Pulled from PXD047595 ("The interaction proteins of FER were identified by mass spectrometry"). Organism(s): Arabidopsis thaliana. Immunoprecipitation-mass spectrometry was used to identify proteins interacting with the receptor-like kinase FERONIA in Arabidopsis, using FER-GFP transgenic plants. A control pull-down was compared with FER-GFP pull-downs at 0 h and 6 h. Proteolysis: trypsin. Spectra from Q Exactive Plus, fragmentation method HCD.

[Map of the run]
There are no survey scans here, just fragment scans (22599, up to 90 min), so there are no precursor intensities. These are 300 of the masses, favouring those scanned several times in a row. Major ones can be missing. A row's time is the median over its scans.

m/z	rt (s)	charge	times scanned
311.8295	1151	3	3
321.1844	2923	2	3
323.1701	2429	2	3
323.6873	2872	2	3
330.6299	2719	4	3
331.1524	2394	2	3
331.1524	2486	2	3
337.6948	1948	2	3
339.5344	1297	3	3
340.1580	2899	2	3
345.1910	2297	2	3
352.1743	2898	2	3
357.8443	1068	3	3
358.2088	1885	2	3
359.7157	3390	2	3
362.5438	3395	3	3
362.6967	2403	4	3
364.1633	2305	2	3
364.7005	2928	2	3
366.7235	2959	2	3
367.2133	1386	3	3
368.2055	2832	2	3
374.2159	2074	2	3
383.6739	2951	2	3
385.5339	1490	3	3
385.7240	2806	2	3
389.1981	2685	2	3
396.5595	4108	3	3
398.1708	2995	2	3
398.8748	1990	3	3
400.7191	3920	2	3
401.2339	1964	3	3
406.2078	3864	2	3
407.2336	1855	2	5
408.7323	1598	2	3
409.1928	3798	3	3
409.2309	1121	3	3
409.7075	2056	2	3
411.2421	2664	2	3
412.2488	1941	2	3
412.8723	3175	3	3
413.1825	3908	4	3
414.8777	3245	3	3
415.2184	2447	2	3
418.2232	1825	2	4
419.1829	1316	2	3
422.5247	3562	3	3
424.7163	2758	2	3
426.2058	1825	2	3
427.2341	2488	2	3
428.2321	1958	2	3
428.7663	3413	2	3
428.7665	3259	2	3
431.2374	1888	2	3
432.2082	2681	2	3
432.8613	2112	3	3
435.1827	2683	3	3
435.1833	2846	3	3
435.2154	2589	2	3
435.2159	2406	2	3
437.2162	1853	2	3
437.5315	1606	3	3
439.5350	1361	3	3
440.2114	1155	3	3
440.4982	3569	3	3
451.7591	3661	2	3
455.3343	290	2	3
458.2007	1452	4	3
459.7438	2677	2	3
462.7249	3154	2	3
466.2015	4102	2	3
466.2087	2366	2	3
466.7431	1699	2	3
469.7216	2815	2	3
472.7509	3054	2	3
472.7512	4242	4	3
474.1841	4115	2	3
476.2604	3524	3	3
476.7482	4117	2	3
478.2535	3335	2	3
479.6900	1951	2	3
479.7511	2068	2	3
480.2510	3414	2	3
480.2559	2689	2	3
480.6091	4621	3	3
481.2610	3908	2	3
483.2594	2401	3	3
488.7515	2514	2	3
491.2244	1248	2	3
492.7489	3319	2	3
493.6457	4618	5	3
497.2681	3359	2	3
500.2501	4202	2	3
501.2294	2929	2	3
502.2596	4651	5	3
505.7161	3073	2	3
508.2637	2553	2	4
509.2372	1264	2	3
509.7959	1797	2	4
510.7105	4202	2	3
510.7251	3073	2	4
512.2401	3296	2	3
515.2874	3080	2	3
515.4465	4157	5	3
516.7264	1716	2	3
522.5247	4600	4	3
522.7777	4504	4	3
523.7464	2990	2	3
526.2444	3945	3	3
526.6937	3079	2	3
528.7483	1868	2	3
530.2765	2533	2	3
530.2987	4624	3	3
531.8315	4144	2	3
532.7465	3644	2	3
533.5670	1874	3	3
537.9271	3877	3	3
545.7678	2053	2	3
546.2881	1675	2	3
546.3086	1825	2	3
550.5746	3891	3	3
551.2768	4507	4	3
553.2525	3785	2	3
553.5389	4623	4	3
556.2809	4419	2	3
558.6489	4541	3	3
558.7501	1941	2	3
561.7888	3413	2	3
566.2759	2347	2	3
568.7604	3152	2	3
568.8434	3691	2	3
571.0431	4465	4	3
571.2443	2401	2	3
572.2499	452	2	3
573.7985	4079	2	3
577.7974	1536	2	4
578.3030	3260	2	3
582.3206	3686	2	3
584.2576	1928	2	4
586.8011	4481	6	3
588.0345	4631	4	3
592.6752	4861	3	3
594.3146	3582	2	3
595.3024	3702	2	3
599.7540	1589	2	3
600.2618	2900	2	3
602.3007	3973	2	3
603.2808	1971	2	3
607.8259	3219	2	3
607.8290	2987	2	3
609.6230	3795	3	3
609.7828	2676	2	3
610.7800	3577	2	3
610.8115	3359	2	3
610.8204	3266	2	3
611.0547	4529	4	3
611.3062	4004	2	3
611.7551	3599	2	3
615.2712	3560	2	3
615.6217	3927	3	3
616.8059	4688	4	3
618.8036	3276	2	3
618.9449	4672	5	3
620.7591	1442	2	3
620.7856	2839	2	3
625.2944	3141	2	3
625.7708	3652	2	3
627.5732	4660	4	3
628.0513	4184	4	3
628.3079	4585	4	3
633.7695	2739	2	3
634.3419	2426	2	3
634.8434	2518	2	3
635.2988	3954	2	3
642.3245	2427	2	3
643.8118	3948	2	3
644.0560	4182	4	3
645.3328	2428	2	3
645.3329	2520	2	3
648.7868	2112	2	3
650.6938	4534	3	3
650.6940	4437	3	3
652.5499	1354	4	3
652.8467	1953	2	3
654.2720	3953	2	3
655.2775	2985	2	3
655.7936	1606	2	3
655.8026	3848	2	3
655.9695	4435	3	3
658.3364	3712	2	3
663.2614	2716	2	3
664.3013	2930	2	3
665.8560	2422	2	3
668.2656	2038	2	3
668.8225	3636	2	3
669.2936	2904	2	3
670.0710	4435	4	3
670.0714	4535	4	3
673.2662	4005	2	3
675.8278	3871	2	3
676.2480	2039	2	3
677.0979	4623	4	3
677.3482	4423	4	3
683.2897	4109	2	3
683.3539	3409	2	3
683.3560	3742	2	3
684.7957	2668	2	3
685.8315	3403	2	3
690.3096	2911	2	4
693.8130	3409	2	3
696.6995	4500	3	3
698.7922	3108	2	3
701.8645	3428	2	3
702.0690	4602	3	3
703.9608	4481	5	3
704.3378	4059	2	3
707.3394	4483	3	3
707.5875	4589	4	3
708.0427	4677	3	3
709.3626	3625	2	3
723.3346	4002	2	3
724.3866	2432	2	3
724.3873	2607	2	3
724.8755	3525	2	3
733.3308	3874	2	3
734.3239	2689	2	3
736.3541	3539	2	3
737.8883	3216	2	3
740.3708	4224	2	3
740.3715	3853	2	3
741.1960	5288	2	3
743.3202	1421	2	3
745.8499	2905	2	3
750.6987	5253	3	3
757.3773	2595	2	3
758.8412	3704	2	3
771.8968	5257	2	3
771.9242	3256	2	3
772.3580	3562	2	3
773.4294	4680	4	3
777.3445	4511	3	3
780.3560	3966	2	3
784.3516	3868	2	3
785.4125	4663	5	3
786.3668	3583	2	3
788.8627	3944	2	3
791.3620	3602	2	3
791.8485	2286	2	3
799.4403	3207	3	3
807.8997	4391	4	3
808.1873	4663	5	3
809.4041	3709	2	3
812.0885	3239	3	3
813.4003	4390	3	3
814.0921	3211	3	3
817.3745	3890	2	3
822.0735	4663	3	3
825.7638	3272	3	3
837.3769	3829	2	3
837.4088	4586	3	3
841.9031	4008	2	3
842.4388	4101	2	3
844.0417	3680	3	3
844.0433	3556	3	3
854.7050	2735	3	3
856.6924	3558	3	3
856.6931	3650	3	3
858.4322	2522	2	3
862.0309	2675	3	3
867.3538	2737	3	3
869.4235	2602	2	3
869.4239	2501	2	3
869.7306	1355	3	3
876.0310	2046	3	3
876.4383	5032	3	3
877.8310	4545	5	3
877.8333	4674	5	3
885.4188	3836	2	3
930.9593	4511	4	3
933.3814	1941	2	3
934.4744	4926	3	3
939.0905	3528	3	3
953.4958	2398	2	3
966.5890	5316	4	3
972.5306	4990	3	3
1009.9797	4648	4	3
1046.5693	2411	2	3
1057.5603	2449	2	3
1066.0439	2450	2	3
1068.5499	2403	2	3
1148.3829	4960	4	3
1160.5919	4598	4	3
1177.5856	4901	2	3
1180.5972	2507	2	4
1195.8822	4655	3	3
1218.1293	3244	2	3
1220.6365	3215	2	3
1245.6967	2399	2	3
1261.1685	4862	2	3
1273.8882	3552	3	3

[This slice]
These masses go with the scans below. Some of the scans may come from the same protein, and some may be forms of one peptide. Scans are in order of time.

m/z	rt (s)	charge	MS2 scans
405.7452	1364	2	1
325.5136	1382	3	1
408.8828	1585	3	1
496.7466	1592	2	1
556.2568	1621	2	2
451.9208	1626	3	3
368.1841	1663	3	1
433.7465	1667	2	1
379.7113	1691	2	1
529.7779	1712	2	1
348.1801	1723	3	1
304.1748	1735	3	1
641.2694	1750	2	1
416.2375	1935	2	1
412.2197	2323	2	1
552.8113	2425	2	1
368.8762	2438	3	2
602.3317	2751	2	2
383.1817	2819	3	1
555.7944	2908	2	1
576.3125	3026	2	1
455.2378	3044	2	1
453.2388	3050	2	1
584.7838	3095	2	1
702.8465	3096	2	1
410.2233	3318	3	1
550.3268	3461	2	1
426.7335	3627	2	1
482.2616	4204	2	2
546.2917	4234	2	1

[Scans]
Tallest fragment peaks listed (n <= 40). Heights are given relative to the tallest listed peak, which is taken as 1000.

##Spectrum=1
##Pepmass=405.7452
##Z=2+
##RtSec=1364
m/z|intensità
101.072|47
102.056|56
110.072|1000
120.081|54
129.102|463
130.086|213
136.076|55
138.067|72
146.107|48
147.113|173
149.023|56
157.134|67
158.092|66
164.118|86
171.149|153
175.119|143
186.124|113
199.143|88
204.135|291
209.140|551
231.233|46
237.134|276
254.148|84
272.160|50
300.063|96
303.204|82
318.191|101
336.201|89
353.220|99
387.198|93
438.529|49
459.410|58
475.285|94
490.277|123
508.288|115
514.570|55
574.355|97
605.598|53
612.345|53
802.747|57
Explained peaks: y1+ +K 147.113; y2+ +G 204.135; y3+ +V 303.204; y5+ +AT 475.285; y6+ +V 574.355; b2+ +HV 237.134; b3+ +V 336.201; b5+ +AT 508.288; y1-H2O+ 129.102; y1-NH3+ 130.086; y2-H2O+ 186.124; b3-H2O+ 318.191; b5-H2O+ 490.277; a2+ 209.140; internal VV-CO 171.149; internal VV 199.143; internal VAT-H2O 254.148; internal VAT 272.160; imm H 110.072
Peptide candidates: {"HVVATVGK": "98%"}
Protein: Dem-like protein (At4g33400, Q9SZB7)

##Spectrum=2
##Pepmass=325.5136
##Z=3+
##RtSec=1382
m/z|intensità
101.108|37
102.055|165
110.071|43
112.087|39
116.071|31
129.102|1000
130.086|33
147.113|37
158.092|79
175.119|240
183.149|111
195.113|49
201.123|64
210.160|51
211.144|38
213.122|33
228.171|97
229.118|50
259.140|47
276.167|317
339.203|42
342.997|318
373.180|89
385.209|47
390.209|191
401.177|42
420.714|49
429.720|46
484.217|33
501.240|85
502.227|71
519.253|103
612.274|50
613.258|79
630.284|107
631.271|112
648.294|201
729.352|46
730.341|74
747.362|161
Explained peaks: y1+ +R 175.119; y2+ +T 276.167; y3+ +N 390.209; y4+ +E 519.253; y5+ +E 648.294; y6+ +V 747.362; b2+ +VK 228.171; y1-NH3+ 158.092; y2-NH3+ 259.140; y3-NH3+ 373.180; y4-H2O+ 501.240; y4-NH3+ 502.227; y5-H2O+ 630.284; y5-NH3+ 631.271; y6-H2O+ 729.352; y6-NH3+ 730.341; y7-NH3++ 429.720; b2-H2O+ 210.160; b2-NH3+ 211.144; internal VE-CO 201.123; internal VE 229.118; imm K 101.108; imm E 102.055; imm R-NH3 112.087
Peptide candidates: {"VKVEENTR": "98%"}
Protein: Large ribosomal subunit protein uL6c (RPL6, O23049)

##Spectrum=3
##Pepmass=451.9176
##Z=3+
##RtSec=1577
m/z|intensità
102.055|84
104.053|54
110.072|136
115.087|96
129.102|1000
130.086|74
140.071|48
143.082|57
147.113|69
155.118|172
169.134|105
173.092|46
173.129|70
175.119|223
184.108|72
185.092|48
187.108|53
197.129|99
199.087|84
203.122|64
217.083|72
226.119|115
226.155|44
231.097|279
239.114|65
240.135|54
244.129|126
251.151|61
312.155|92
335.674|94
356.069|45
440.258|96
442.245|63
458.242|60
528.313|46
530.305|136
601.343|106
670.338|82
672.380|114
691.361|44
Explained peaks: y2+ +PD 231.097; y6+ 670.338; y6++ 335.674; y8-H2O++ 440.258; imm E 102.055
Peptide candidates: {"KAAEGVKPVDKPD": "55%"}
Protein: Nucleic acid-binding, OB-fold-like protein (At2g40660, Q93VB0), if the peptide is right

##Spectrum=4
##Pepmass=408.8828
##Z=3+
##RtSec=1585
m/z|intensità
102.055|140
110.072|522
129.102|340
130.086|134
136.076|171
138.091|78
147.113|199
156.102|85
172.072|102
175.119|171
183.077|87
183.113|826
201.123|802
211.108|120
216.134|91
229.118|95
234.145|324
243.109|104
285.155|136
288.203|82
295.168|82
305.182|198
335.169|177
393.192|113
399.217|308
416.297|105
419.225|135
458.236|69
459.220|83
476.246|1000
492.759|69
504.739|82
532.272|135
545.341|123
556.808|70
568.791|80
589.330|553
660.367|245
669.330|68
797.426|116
Explained peaks: y1+ +K 147.113; y3+ +LR 416.297; y4+ +E 545.341; y5+ +D 660.367; y6+ +H 797.426; y6++ 399.217; y1-H2O+ 129.102; y1-NH3+ 130.086; y9-NH3++ 568.791; b2-NH3+ 183.077; imm E 102.055; imm H 110.072
Peptide candidates: {"AQEVHDELRK": "99%"}
Protein: Triosephosphate isomerase, cytosolic (CTIMC, P48491)

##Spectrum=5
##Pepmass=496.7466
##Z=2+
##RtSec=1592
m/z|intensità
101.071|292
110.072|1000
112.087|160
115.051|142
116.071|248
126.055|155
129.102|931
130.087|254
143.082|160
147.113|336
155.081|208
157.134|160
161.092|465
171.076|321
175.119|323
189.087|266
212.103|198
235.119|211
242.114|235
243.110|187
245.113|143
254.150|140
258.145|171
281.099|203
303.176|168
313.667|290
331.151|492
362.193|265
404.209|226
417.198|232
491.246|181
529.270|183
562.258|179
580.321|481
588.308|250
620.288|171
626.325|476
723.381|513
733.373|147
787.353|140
Explained peaks: y1+ +K 147.113; y4+ +SEQ 491.246; y5+ +E 620.288; y6+ +L 733.373; b2+ +TS 189.087; y1-H2O+ 129.102; y1-NH3+ 130.087; y2-NH3+ 258.145; b2-H2O+ 171.076; b3-H2O+ 242.114; a2+ 161.092; imm Q 101.071
Peptide candidates: {"TSALESEQK": "99%"}
Protein: Srp40 C-terminal domain-containing protein (At5g57120, A0A178UMD7)

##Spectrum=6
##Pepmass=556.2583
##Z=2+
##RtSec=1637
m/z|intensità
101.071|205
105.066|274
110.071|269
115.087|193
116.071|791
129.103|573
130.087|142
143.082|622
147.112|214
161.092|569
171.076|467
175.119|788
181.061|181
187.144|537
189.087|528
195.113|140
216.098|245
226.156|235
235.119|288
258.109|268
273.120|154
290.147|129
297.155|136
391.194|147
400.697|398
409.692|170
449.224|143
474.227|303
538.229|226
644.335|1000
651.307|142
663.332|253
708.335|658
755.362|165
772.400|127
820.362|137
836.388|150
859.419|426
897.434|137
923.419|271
Explained peaks: y1+ +R 175.119; y2+ +D 290.147; y3+ +T 391.194; y4+ +M(+15.99) 538.229; y5+ +I 651.307; y6+ +G 708.335; y7+ +Q 836.388; y8+ +S 923.419; b2+ +ST 189.087; y2-NH3+ 273.120; y4-CH4SO+ 474.227; y6-CH4SO+ 644.335; y7-CH4SO+ 772.400; y7-H2O++ 409.692; b2-H2O+ 171.076; b3-H2O+ 258.109; a2+ 161.092; imm Q 101.071
Peptide candidates: {"STSQGIM(+15.99)TDR": "99%"}
Protein: Small ribosomal subunit protein uS8c (rps8, P56801)

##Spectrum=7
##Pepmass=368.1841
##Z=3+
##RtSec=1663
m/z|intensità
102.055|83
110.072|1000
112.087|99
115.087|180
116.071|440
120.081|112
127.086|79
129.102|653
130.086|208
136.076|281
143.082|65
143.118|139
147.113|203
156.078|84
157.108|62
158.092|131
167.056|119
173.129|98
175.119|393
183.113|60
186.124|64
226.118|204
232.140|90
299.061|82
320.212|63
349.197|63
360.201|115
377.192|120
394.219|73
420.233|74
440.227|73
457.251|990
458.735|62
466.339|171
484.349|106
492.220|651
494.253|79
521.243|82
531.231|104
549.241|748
Explained peaks: y1+ +R 175.119; y2+ +G 232.140; y3+ +Q 360.201; y4+ +P 457.251; b3+ +RGY 377.192; b4+ +D 492.220; b5+ +G 549.241; y1-H2O+ 157.108; y1-NH3+ 158.092; y4-NH3+ 440.227; b5-H2O+ 531.231; a3+ 349.197; a5+ 521.243; internal PQ 226.118; imm R-NH3 112.087; imm Y 136.076
Peptide candidates: {"RGYDGPPQGR": "99%"}
Protein: T4O12.22 (Q9LQR7)

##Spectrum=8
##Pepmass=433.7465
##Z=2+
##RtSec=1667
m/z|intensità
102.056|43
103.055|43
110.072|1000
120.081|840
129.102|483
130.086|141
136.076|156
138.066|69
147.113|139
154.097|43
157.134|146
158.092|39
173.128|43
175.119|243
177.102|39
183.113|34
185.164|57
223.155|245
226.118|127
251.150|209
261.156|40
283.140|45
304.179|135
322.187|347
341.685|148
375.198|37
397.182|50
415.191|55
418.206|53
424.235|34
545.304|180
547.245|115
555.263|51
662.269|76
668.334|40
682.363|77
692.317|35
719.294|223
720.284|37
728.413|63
Explained peaks: y1+ +K 147.113; y2+ +N 261.156; y4+ +GG 375.198; y6+ +IG 545.304; y7+ +H 682.363; y7++ 341.685; b3+ +ALH 322.187; y1-H2O+ 129.102; y1-NH3+ 130.086; y5-NH3+ 415.191; b3-H2O+ 304.179; a2+ 157.134; internal LH-CO 223.155; internal LH 251.150; imm H 110.072
Peptide candidates: {"ALHIGGGNK": "99%"}
Protein: Dehydrin HIRD11 (HIRD11, Q9SLJ2)

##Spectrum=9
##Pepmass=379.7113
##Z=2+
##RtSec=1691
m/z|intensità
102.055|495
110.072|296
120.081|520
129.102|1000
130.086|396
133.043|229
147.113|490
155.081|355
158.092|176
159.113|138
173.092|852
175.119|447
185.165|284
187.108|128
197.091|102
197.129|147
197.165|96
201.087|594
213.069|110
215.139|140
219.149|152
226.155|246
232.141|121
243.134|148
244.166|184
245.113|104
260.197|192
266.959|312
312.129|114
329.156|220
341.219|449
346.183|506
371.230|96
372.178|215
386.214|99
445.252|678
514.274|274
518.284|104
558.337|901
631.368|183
Explained peaks: y1+ +R 175.119; y2+ +G 232.141; y3+ +N 346.183; y4+ +V 445.252; y5+ +L 558.337; b2+ +AE 201.087; y1-NH3+ 158.092; y3-NH3+ 329.156; a2+ 173.092; imm E 102.055
Peptide candidates: {"AELVNGR": "99%"}
Protein: Chlorophyll a-b binding protein 4, chloroplastic (LHCA4, P27521)

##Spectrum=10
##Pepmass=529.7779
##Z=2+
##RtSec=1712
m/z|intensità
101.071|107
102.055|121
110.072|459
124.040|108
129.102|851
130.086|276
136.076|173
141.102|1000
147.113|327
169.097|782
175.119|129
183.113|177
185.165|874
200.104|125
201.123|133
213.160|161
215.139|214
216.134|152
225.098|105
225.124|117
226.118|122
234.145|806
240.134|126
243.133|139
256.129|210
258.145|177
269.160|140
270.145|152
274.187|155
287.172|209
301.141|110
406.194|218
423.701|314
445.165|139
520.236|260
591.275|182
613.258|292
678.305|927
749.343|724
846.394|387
Explained peaks: y1+ +K 147.113; y2+ +S 234.145; y4+ +GD 406.194; y5+ +N 520.236; y6+ +A 591.275; y7+ +S 678.305; y8+ +A 749.343; y9+ +P 846.394; y9++ 423.701; b2+ +LV 213.160; y1-H2O+ 129.102; y1-NH3+ 130.086; y2-H2O+ 216.134; a2+ 185.165; internal PA-CO 141.102; internal PA 169.097; internal PAS 256.129
Peptide candidates: {"LVPASANGDSK": "99%"}
Protein: 14-3-3-like protein GF14 phi (GRF4, P46077)

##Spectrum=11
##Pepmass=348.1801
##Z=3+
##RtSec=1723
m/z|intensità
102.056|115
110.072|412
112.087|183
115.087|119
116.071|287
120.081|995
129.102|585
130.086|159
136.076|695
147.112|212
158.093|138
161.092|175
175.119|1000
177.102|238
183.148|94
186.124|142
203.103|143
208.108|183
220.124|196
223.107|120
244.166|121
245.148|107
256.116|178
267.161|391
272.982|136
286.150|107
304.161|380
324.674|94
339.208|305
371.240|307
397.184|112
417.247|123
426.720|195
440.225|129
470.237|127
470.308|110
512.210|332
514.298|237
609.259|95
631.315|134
Explained peaks: y1+ +R 175.119; y4++ +TTR 267.161; y5++ +D 324.674; y7++ +GF 426.720; y8++ +S 470.237; b6+ 609.259; y1-NH3+ 158.093; y5-NH3+ 631.315; a2+ 161.092; imm R-NH3 112.087; imm F 120.081
Peptide candidates: {"TSGFDTTRR at M+2": "90%"}
Protein: Tripeptidyl-peptidase 2 (TPP2, F4JVN6)

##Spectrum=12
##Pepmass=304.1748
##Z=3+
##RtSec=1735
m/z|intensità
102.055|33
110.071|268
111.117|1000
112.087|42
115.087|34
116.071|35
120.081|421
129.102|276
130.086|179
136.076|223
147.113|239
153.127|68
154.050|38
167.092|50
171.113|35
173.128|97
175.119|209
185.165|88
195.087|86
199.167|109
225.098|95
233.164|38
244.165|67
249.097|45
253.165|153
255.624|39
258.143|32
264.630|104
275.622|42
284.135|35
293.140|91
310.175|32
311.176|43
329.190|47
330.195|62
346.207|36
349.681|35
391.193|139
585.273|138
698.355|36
Explained peaks: y1+ +R 175.119; y3+ +SE 391.193; y4++ +H 264.630; y5+ +G 585.273; y5++ 293.140; y6+ +L 698.355; y6++ 349.681; y4-H2O++ 255.624; y5-H2O++ 284.135; a2+ 185.165; imm E 102.055; imm H 110.071; imm R-NH3 112.087
Peptide candidates: {"VILGHSER": "99%"}
Protein: Triosephosphate isomerase, cytosolic (CTIMC, P48491) (or a close relative)

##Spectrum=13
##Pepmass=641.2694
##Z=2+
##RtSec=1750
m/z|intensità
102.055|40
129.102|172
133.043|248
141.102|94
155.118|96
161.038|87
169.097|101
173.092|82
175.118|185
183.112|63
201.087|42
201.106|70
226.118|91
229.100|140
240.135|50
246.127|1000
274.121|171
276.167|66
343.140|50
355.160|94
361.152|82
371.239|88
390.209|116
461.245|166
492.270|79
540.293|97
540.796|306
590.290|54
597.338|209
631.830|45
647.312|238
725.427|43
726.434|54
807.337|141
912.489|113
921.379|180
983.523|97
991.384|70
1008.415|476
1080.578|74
Explained peaks: y1+ +R 175.118; y3+ +SQ 390.209; y4+ +A 461.245; y5+ +E 590.290; y6+ +G 647.312; y7+ +C(+57.02) 807.337; y8+ +N 921.379; y9+ +S 1008.415; b2+ +C(+57.02)L 274.121; b3+ +S 361.152; y9-NH3+ 991.384; b3-H2O+ 343.140; a1+ 133.043; a2+ 246.127; internal EA-CO 173.092; internal EA 201.087; imm E 102.055
Peptide candidates: {"C(+57.02)LSNC(+57.02)GEASQR": "99%"}
Protein: Beta-galactosidase 4 (BGAL4, Q9SCV8) (or a close relative)

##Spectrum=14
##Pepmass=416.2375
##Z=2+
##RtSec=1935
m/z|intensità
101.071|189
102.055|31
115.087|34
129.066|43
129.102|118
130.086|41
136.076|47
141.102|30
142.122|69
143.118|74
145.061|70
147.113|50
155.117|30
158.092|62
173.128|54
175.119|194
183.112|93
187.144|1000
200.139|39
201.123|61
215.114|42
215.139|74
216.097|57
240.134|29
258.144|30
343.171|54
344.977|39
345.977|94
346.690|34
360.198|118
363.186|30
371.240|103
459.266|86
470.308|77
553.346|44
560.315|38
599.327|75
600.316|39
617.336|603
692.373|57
Explained peaks: y1+ +R 175.119; y4+ +GAG 360.198; y5+ +V 459.266; y6+ +T 560.315; y7+ +G 617.336; b2+ +TI 215.139; y1-NH3+ 158.092; y2-NH3+ 215.114; y4-NH3+ 343.171; y7-H2O+ 599.327; a2+ 187.144; internal GA-CO 101.071; internal GA 129.066; internal TV-CO 173.128; internal TV-H2O 183.112; internal TV 201.123; internal GTV-H2O 240.134; internal GTV 258.144
Peptide candidates: {"TIGTVGAGR": "99%"}
Protein: Formate dehydrogenase, chloroplastic/mitochondrial (FDH1, Q9S7E4)

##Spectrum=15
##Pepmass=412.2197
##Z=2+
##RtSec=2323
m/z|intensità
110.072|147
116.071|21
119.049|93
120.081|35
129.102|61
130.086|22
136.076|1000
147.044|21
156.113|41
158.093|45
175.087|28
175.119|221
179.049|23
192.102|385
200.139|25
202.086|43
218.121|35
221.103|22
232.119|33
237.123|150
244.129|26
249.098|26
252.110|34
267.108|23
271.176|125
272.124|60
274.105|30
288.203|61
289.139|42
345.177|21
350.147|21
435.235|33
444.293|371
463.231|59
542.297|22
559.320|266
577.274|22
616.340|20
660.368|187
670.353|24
Explained peaks: y1+ +R 175.119; y2+ +I 288.203; y4+ +GV 444.293; y5+ +D 559.320; y6+ +T 660.368; y1-NH3+ 158.093; y2-NH3+ 271.176; y5-NH3+ 542.297; a2+ 237.123; internal DGV 272.124; internal TDG 274.105; imm Y 136.076
Peptide candidates: {"YTDGVIR": "99%"}
Protein: Small ribosomal subunit protein RACK1z (RACK1A, O24456) (or a close relative)

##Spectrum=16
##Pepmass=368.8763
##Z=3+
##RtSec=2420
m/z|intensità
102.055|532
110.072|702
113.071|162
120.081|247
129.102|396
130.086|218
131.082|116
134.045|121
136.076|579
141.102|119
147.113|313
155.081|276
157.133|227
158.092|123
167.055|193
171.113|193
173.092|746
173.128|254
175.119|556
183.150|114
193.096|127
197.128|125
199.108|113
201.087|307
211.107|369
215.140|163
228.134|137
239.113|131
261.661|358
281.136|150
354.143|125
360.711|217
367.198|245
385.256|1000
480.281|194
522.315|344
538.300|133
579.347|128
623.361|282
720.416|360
Explained peaks: y1+ +R 175.119; y3+ +PI 385.256; y4+ +H 522.315; y4++ 261.661; y5+ +T 623.361; y6+ +P 720.416; y6++ 360.711; b2+ +AE 201.087; y1-NH3+ 158.092; b4-H2O+ 367.198; a2+ 173.092; internal PT-CO 171.113; internal PT 199.108; internal TH 239.113; imm E 102.055; imm H 110.072
Peptide candidates: {"AELAPTHPIR": "99%"}
Protein: 14-3-3-like protein GF14 phi (GRF4, P46077) (or a close relative)

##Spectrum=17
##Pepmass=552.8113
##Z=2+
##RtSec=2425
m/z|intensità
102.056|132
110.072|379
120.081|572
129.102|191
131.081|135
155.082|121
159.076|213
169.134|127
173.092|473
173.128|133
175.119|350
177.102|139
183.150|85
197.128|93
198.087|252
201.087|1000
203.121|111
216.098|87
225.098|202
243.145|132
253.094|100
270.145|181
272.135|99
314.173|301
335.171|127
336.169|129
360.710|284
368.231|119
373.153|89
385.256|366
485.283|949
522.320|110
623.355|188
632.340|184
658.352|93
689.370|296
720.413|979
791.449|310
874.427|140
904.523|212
Same neutral mass as scan 16, at another charge and at about the same time. Recurring here: scan 16's b2+, y1+, y3+, y4+, y5+, y6+ and y6++.
Explained peaks: y1+ +R 175.119; y3+ +PI 385.256; y4+ +H 522.320; y5+ +T 623.355; y6+ +P 720.413; y6++ 360.710; y7+ +A 791.449; y8+ +L 904.523; b2+ +AE 201.087; b3+ +L 314.173; y3-NH3+ 368.231; a2+ 173.092; internal APT 270.145; internal PTH 336.169; imm E 102.056; imm H 110.072
Peptide candidates: {"AELAPTHPIR": "99%"}
Protein: 14-3-3-like protein GF14 phi (GRF4, P46077) (or a close relative)

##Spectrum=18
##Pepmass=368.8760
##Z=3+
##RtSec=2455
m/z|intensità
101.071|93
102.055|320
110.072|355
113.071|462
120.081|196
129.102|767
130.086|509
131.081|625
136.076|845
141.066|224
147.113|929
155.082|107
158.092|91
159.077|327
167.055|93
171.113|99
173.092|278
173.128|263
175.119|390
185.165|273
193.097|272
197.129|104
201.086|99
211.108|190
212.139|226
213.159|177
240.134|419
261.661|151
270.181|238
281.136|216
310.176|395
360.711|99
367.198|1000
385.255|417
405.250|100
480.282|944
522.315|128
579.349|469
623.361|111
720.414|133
Same precursor as scan 16. The peaks in common include that scan's b2+, y1+, y3+, y4+, y4++, y5+, y6+ and y6++.
Explained peaks: y1+ +R 175.119; y3+ +PI 385.255; y4+ +H 522.315; y4++ 261.661; y5+ +T 623.361; y6+ +P 720.414; y6++ 360.711; b2+ +AE 201.086; y1-NH3+ 158.092; b4-H2O+ 367.198; a2+ 173.092; imm E 102.055; imm H 110.072
Peptide candidates: {"AELAPTHPIR": "99%"}
Protein: 14-3-3-like protein GF14 phi (GRF4, P46077) (or a close relative)

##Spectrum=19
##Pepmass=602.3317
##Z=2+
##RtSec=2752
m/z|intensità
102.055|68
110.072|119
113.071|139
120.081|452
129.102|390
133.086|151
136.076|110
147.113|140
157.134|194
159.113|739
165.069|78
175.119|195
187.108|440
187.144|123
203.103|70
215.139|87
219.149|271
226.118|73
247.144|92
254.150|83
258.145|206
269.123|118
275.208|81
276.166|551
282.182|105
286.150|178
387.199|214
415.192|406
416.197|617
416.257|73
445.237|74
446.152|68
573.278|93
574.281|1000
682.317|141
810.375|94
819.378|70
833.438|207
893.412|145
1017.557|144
Explained peaks: y1+ +K 147.113; y2+ +K 275.208; y7+ 833.438; y9+ +AL 1017.557; b2+ +SV 187.108; b3+ +A 258.145; y1-H2O+ 129.102; a2+ 159.113; internal SQDD 446.152
Peptide candidates: {"SVALSQDDLKK": "98%"}
Protein: Probable ribose-5-phosphate isomerase 3, chloroplastic (RPI3, Q9S726)

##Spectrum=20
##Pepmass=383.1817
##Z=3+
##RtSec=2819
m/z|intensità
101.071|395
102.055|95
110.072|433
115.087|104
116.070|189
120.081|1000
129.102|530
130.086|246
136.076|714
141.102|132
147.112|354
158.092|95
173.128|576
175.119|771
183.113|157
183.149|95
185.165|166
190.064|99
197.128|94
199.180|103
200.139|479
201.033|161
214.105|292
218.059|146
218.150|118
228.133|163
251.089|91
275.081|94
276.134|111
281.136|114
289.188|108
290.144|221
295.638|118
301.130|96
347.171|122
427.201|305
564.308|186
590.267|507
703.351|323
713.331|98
Explained peaks: y1+ +R 175.119; y2+ +D 290.144; y3+ +H 427.201; y3++ 214.105; y4+ +Y 590.267; y4++ 295.638; y5+ +L 703.351; b2+ +GC(+57.02) 218.059; y1-NH3+ 158.092; a2+ 190.064; imm H 110.072; imm Y 136.076
Peptide candidates: {"GC(+57.02)NLLYHDR": "99%"}
Protein: Formate dehydrogenase, chloroplastic/mitochondrial (FDH1, Q9S7E4)

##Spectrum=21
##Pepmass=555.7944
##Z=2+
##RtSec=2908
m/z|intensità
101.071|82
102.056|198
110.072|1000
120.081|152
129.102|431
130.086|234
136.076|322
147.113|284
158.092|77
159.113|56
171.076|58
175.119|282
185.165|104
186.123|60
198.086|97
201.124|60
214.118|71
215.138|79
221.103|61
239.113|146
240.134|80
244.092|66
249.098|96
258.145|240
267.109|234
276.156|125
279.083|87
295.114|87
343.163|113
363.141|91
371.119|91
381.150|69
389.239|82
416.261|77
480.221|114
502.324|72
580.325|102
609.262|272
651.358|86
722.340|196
Explained peaks: y1+ +K 147.113; y2+ +E 276.156; y3+ +L 389.239; y4+ +L 502.324; b2+ +HE 267.109; b3+ +N 381.150; b4+ +V 480.221; b5+ +E 609.262; b6+ +L 722.340; y1-H2O+ 129.102; y1-NH3+ 130.086; y2-H2O+ 258.145; b2-H2O+ 249.098; b3-H2O+ 363.141; a2+ 239.113; internal NV-CO 186.123; internal NV 214.118; internal EN 244.092; internal ENV 343.163; imm E 102.056; imm H 110.072
Peptide candidates: {"HENVELLEK": "99%"}
Protein: Tripeptidyl-peptidase 2 (TPP2, F4JVN6)

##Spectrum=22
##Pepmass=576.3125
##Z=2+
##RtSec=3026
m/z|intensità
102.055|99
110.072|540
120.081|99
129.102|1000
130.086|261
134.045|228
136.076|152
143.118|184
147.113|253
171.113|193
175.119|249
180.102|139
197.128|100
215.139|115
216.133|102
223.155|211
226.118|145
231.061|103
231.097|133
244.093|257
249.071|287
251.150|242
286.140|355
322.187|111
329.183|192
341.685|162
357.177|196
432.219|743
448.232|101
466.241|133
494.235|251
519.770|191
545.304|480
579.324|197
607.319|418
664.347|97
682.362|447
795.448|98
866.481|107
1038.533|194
Relative to scan 8, this peptide measures about 285.13 Da heavier. Recurring here: scan 8's y1+, y6+, y7+ and y7++. Shifted by that mass: that scan's b3+ to 607.319 (b6+ here).
Explained peaks: y1+ +K 147.113; y5+ 432.219; y6+ +I 545.304; y7+ +H 682.362; y7++ 341.685; y8+ +L 795.448; y9+ +A 866.481; y11+ +GD 1038.533; y11++ 519.770; b2+ +IG 171.113; b3+ +D 286.140; b4+ +A 357.177; b6+ +LH 607.319; y1-H2O+ 129.102; y1-NH3+ 130.086; a2+ 143.118; a4+ 329.183; a6+ 579.324; internal LH-CO 223.155; internal GDA 244.093; internal LH 251.150; internal ALH 322.187; imm H 110.072
Peptide candidates: {"IGDALHIGGGNK": "99%"}
Protein: Dehydrin HIRD11 (HIRD11, Q9SLJ2)

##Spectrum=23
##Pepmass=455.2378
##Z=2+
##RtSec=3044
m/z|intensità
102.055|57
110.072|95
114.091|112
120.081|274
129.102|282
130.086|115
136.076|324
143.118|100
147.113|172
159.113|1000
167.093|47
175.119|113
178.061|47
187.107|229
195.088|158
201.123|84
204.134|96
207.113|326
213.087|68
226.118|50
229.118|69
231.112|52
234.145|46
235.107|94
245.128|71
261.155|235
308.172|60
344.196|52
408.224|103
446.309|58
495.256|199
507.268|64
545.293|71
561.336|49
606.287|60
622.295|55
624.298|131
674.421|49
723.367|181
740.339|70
Explained peaks: y1+ +K 147.113; y2+ +G 204.134; y3+ +G 261.155; y4+ +F 408.224; y5+ +S 495.256; y6+ +E 624.298; y7+ +V 723.367; b2+ +SV 187.107; y1-H2O+ 129.102; y1-NH3+ 130.086; y6-H2O+ 606.287; a2+ 159.113; internal VE-CO 201.123; internal SF-CO 207.113; internal VE 229.118; internal SF 235.107; imm E 102.055; imm F 120.081
Peptide candidates: {"SVVESFGGK": "99%"}
Protein: Beta-fructofuranosidase, insoluble isoenzyme CWINV1 (CWINV1, Q43866)

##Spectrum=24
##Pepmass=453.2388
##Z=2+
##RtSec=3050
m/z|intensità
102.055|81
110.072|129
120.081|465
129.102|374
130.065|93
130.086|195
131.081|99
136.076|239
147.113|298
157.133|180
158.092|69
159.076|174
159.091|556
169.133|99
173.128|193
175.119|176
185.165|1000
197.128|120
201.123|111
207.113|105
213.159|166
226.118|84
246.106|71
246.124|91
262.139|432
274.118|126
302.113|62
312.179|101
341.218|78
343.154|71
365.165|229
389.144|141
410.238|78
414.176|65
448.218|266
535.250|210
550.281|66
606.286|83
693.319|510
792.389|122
Explained peaks: y1+ +K 147.113; y2+ +D 262.139; y3+ +W 448.218; y4+ +S 535.250; y5+ +A 606.286; y6+ +S 693.319; y7+ +V 792.389; b2+ +IV 213.159; y1-H2O+ 129.102; y1-NH3+ 130.086; a2+ 185.165; internal SA-CO 131.081; internal SA 159.076; internal SAS 246.106; internal SW-CO 246.124; internal SW 274.118; internal WD 302.113; internal SWD 389.144; imm W 159.091
Peptide candidates: {"IVSASWDK": "99%"}
Protein: Small ribosomal subunit protein RACK1z (RACK1A, O24456) (or a close relative)

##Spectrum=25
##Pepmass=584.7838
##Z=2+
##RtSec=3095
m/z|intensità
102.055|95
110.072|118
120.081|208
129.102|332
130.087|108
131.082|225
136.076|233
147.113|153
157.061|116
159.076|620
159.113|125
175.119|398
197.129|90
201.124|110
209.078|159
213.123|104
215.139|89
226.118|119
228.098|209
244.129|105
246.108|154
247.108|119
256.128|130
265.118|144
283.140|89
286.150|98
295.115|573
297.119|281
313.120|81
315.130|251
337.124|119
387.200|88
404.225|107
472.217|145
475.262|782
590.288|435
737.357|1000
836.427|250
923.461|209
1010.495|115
Explained peaks: y1+ +R 175.119; y3+ +TQ 404.225; y4+ +A 475.262; y5+ +D 590.288; y6+ +F 737.357; y7+ +V 836.427; y8+ +S 923.461; y9+ +S 1010.495; b2+ +TG 159.076; b3+ +S 246.108; y2-NH3+ 286.150; y3-NH3+ 387.200; b3-H2O+ 228.098; b4-H2O+ 315.130; a2+ 131.082; imm F 120.081
Peptide candidates: {"TGSSVFDATQR": "99%"}
Protein: Calcium sensing receptor, chloroplastic (CAS, Q9FN48)

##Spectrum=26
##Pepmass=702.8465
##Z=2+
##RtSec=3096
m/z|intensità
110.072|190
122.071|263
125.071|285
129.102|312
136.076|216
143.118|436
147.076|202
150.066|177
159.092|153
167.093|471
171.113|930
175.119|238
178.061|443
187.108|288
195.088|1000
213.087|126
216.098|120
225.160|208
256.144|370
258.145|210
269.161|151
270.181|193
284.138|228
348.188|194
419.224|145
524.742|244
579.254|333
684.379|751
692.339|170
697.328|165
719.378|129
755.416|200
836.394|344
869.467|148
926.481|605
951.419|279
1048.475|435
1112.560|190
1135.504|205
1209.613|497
Explained peaks: y4+ 348.188; y5+ +A 419.224; y6+ +C(+57.02) 579.254; y7+ +L 692.339; y9+ +GS 836.394; y10+ +D 951.419; y11+ +P 1048.475; y11++ 524.742; y12+ +S 1135.504; b2+ +VA 171.113; b3+ +V 270.181; y1-H2O+ 129.102; y2-NH3+ 187.108; a2+ 143.118; internal ASG 216.098; internal AVS 258.145
Peptide candidates: {"VAVSPDGSLC(+57.02)ASGGK": "99%"}
Protein: Small ribosomal subunit protein RACK1z (RACK1A, O24456) (or a close relative)

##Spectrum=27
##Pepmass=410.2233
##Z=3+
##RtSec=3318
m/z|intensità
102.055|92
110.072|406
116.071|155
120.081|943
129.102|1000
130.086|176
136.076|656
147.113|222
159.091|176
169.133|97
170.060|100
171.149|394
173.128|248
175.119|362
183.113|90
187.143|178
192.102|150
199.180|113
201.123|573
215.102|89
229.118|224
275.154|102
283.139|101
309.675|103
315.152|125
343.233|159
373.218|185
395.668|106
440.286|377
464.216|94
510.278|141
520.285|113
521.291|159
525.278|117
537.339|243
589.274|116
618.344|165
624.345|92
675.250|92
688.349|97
Explained peaks: y1+ +K 147.113; y3+ +PV 343.233; y4+ +P 440.286; y5+ +P 537.339; b4+ 464.216; y1-H2O+ 129.102; y1-NH3+ 130.086; b3-H2O+ 283.139; imm Y 136.076
Peptide candidates: {"GKDYLDPPPVK": "99%"}
Protein: Probable aquaporin PIP2-6 (PIP2-6, Q9ZV07)

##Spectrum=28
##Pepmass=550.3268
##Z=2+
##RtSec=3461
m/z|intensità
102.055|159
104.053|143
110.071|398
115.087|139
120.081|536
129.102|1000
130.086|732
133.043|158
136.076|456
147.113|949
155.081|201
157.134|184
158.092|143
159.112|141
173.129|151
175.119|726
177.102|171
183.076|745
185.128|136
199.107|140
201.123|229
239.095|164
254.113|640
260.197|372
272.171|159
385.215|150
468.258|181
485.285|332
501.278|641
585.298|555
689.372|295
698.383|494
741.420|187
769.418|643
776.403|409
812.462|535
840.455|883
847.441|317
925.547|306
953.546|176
Explained peaks: y1+ +K 147.113; y2+ +L 260.197; b3+ +RVE 385.215; b5+ +AE 585.298; b6+ +I 698.383; b7+ +A 769.418; b8+ +A 840.455; b9+ +L 953.546; y1-H2O+ 129.102; y1-NH3+ 130.086; a7+ 741.420; a8+ 812.462; a9+ 925.547; imm E 102.055
Peptide candidates: {"RVEAEIAALK": "99%"}
Protein: Calcium sensing receptor, chloroplastic (CAS, Q9FN48)

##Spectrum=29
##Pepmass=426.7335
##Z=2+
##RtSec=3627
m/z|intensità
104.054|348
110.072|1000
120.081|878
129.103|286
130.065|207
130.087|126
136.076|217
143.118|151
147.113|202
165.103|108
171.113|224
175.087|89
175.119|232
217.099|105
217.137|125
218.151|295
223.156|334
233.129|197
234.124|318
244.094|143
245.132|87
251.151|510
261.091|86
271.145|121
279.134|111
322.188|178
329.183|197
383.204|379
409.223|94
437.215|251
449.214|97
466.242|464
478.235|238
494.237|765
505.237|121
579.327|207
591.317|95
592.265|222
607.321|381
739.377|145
Relative to scan 22, the neutral mass is about 299.16 Da lighter. Shared peaks include that scan's b2+ and b6+. Moved by the same mass: scan 22's y7+ to 383.204 (y4+ here), y11+ to 739.377 (y8+ here).
Explained peaks: y4+ 383.204; y8+ 739.377; b2+ +IG 171.113; b6+ 607.321; a2+ 143.118; a6+ 579.327; internal GDA 244.094; internal ALH 322.188; internal DALH 437.215; imm H 110.072
Peptide candidates: {"IGDALHIGG": "70%"}
Protein: Dehydrin HIRD11 (HIRD11, Q9SLJ2), if the peptide is right

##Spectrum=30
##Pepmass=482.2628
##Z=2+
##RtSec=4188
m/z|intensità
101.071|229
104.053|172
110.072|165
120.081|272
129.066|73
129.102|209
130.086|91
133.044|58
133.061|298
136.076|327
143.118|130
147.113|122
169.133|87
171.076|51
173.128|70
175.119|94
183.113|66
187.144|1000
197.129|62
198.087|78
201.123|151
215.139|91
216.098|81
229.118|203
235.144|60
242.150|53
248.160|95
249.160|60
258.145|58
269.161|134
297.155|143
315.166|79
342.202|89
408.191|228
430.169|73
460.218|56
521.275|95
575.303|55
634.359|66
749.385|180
Explained peaks: y1+ +K 147.113; y2+ +T 248.160; y3+ +C(+57.02) 408.191; y4+ +L 521.275; y5+ +L 634.359; y6+ +D 749.385; b2+ +TL 215.139; y1-H2O+ 129.102; y1-NH3+ 130.086; b2-H2O+ 197.129; a2+ 187.144; internal LDL 342.202; imm C(cam) 133.044
Peptide candidates: {"TLDLLC(+57.02)TK": "99%"}
Protein: Calcium sensing receptor, chloroplastic (CAS, Q9FN48)

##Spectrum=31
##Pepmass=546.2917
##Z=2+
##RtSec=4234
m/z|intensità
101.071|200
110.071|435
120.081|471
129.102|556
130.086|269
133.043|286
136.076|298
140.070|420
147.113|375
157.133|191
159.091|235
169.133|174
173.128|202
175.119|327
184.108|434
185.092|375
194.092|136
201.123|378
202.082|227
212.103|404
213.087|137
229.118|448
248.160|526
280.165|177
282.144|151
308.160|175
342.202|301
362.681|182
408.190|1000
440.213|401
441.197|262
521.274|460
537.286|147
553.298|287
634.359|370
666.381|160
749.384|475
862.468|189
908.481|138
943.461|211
Compared with scan 30, the neutral mass is about 128.06 Da heavier. Recurring here: that scan's y1+, y2+, y3+, y4+, y5+ and y6+.
Explained peaks: y1+ +K 147.113; y2+ +T 248.160; y3+ +C(+57.02) 408.190; y4+ +L 521.274; y5+ +L 634.359; y6+ +D 749.384; y7+ +L 862.468; y1-H2O+ 129.102; y1-NH3+ 130.086; b2-H2O+ 212.103; b2-NH3+ 213.087; b4-H2O+ 440.213; b4-NH3+ 441.197; b5-H2O+ 553.298; b6-H2O+ 666.381; a1+ 101.071; parent-H2O++ 537.286; internal LD-CO 201.123; internal LD 229.118; internal LDL 342.202; imm C(cam) 133.043
Peptide candidates: {"QTLDLLC(+57.02)TK": "99%"}
Protein: Calcium sensing receptor, chloroplastic (CAS, Q9FN48)

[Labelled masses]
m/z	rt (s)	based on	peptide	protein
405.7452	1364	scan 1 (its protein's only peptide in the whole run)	HVVATVGK	Dem-like protein (Q9SZB7) (rests on one peptide)
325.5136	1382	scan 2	VKVEENTR	RPL6
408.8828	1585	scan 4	AQEVHDELRK	CTIMC
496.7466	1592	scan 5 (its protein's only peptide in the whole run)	TSALESEQK	Srp40 C-terminal domain-containing protein (A0A178UMD7) (rests on one peptide)
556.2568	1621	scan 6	STSQGIM(+15.99)TDR	rps8
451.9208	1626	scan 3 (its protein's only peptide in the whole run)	KAAEGVKPVDKPD (uncertain)	Nucleic acid-binding, OB-fold-like protein (Q93VB0), if the peptide is right (rests on one peptide)
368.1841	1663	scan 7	RGYDGPPQGR	T4O12.22 (Q9LQR7)
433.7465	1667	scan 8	ALHIGGGNK	HIRD11
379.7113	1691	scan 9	AELVNGR	LHCA4
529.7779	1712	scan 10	LVPASANGDSK	GRF4
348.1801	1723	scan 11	TSGFDTTRR at M+2	TPP2
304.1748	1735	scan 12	VILGHSER	CTIMC (or a close relative)
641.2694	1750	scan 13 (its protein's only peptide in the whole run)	C(+57.02)LSNC(+57.02)GEASQR	BGAL4 (or a close relative) (rests on one peptide)
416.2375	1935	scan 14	TIGTVGAGR	FDH1
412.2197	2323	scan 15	YTDGVIR	RACK1A (or a close relative)
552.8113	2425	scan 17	AELAPTHPIR	GRF4 (or a close relative)
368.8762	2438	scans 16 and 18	AELAPTHPIR	GRF4 (or a close relative)
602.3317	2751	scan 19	SVALSQDDLKK	RPI3
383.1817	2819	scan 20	GC(+57.02)NLLYHDR	FDH1
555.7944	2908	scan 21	HENVELLEK	TPP2
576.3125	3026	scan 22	IGDALHIGGGNK	HIRD11
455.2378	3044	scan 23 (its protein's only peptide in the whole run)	SVVESFGGK	CWINV1 (rests on one peptide)
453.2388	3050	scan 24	IVSASWDK	RACK1A (or a close relative)
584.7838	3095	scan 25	TGSSVFDATQR	CAS
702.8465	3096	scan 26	VAVSPDGSLC(+57.02)ASGGK	RACK1A (or a close relative)
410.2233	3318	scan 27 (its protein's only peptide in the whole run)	GKDYLDPPPVK	PIP2-6 (rests on one peptide)
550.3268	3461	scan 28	RVEAEIAALK	CAS
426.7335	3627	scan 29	IGDALHIGG (uncertain)	HIRD11, if the peptide is right
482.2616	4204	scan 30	TLDLLC(+57.02)TK	CAS
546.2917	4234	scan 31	QTLDLLC(+57.02)TK	CAS

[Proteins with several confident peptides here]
- Scans 4 and 12: 2 peptides of Triosephosphate isomerase, cytosolic (CTIMC, P48491). These scans cover residues 92-99 and 182-191 of its 254 residues. 1 of the peptides could also come from a close relative.
- Scans 8 and 22: 2 peptides of Dehydrin HIRD11 (HIRD11, Q9SLJ2). These scans cover residues 8-19 of its 98 residues. Scan 29 may belong here too.
- Scans 10, 16, 17 and 18: 2 peptides of 14-3-3-like protein GF14 phi (GRF4, P46077). These scans cover residues 117-127 and 170-179 of its 267 residues. 1 of the peptides could also come from a close relative.
- Scans 11 and 21: 2 peptides of Tripeptidyl-peptidase 2 (TPP2, F4JVN6). These scans cover residues 797-805 and 1013-1021 of its 1380 residues.
- Scans 14 and 20: 2 peptides of Formate dehydrogenase, chloroplastic/mitochondrial (FDH1, Q9S7E4). These scans cover residues 199-207 and 220-228 of its 384 residues.
- Scans 15, 24 and 26: 3 peptides of Small ribosomal subunit protein RACK1z (RACK1A, O24456). These scans cover residues 167-174, 200-214 and 314-320 of its 327 residues. Each could also come from a close relative.
- Scans 25, 28, 30 and 31: 4 peptides of Calcium sensing receptor, chloroplastic (CAS, Q9FN48). These scans cover residues 83-93, 225-233 and 283-292 of its 387 residues.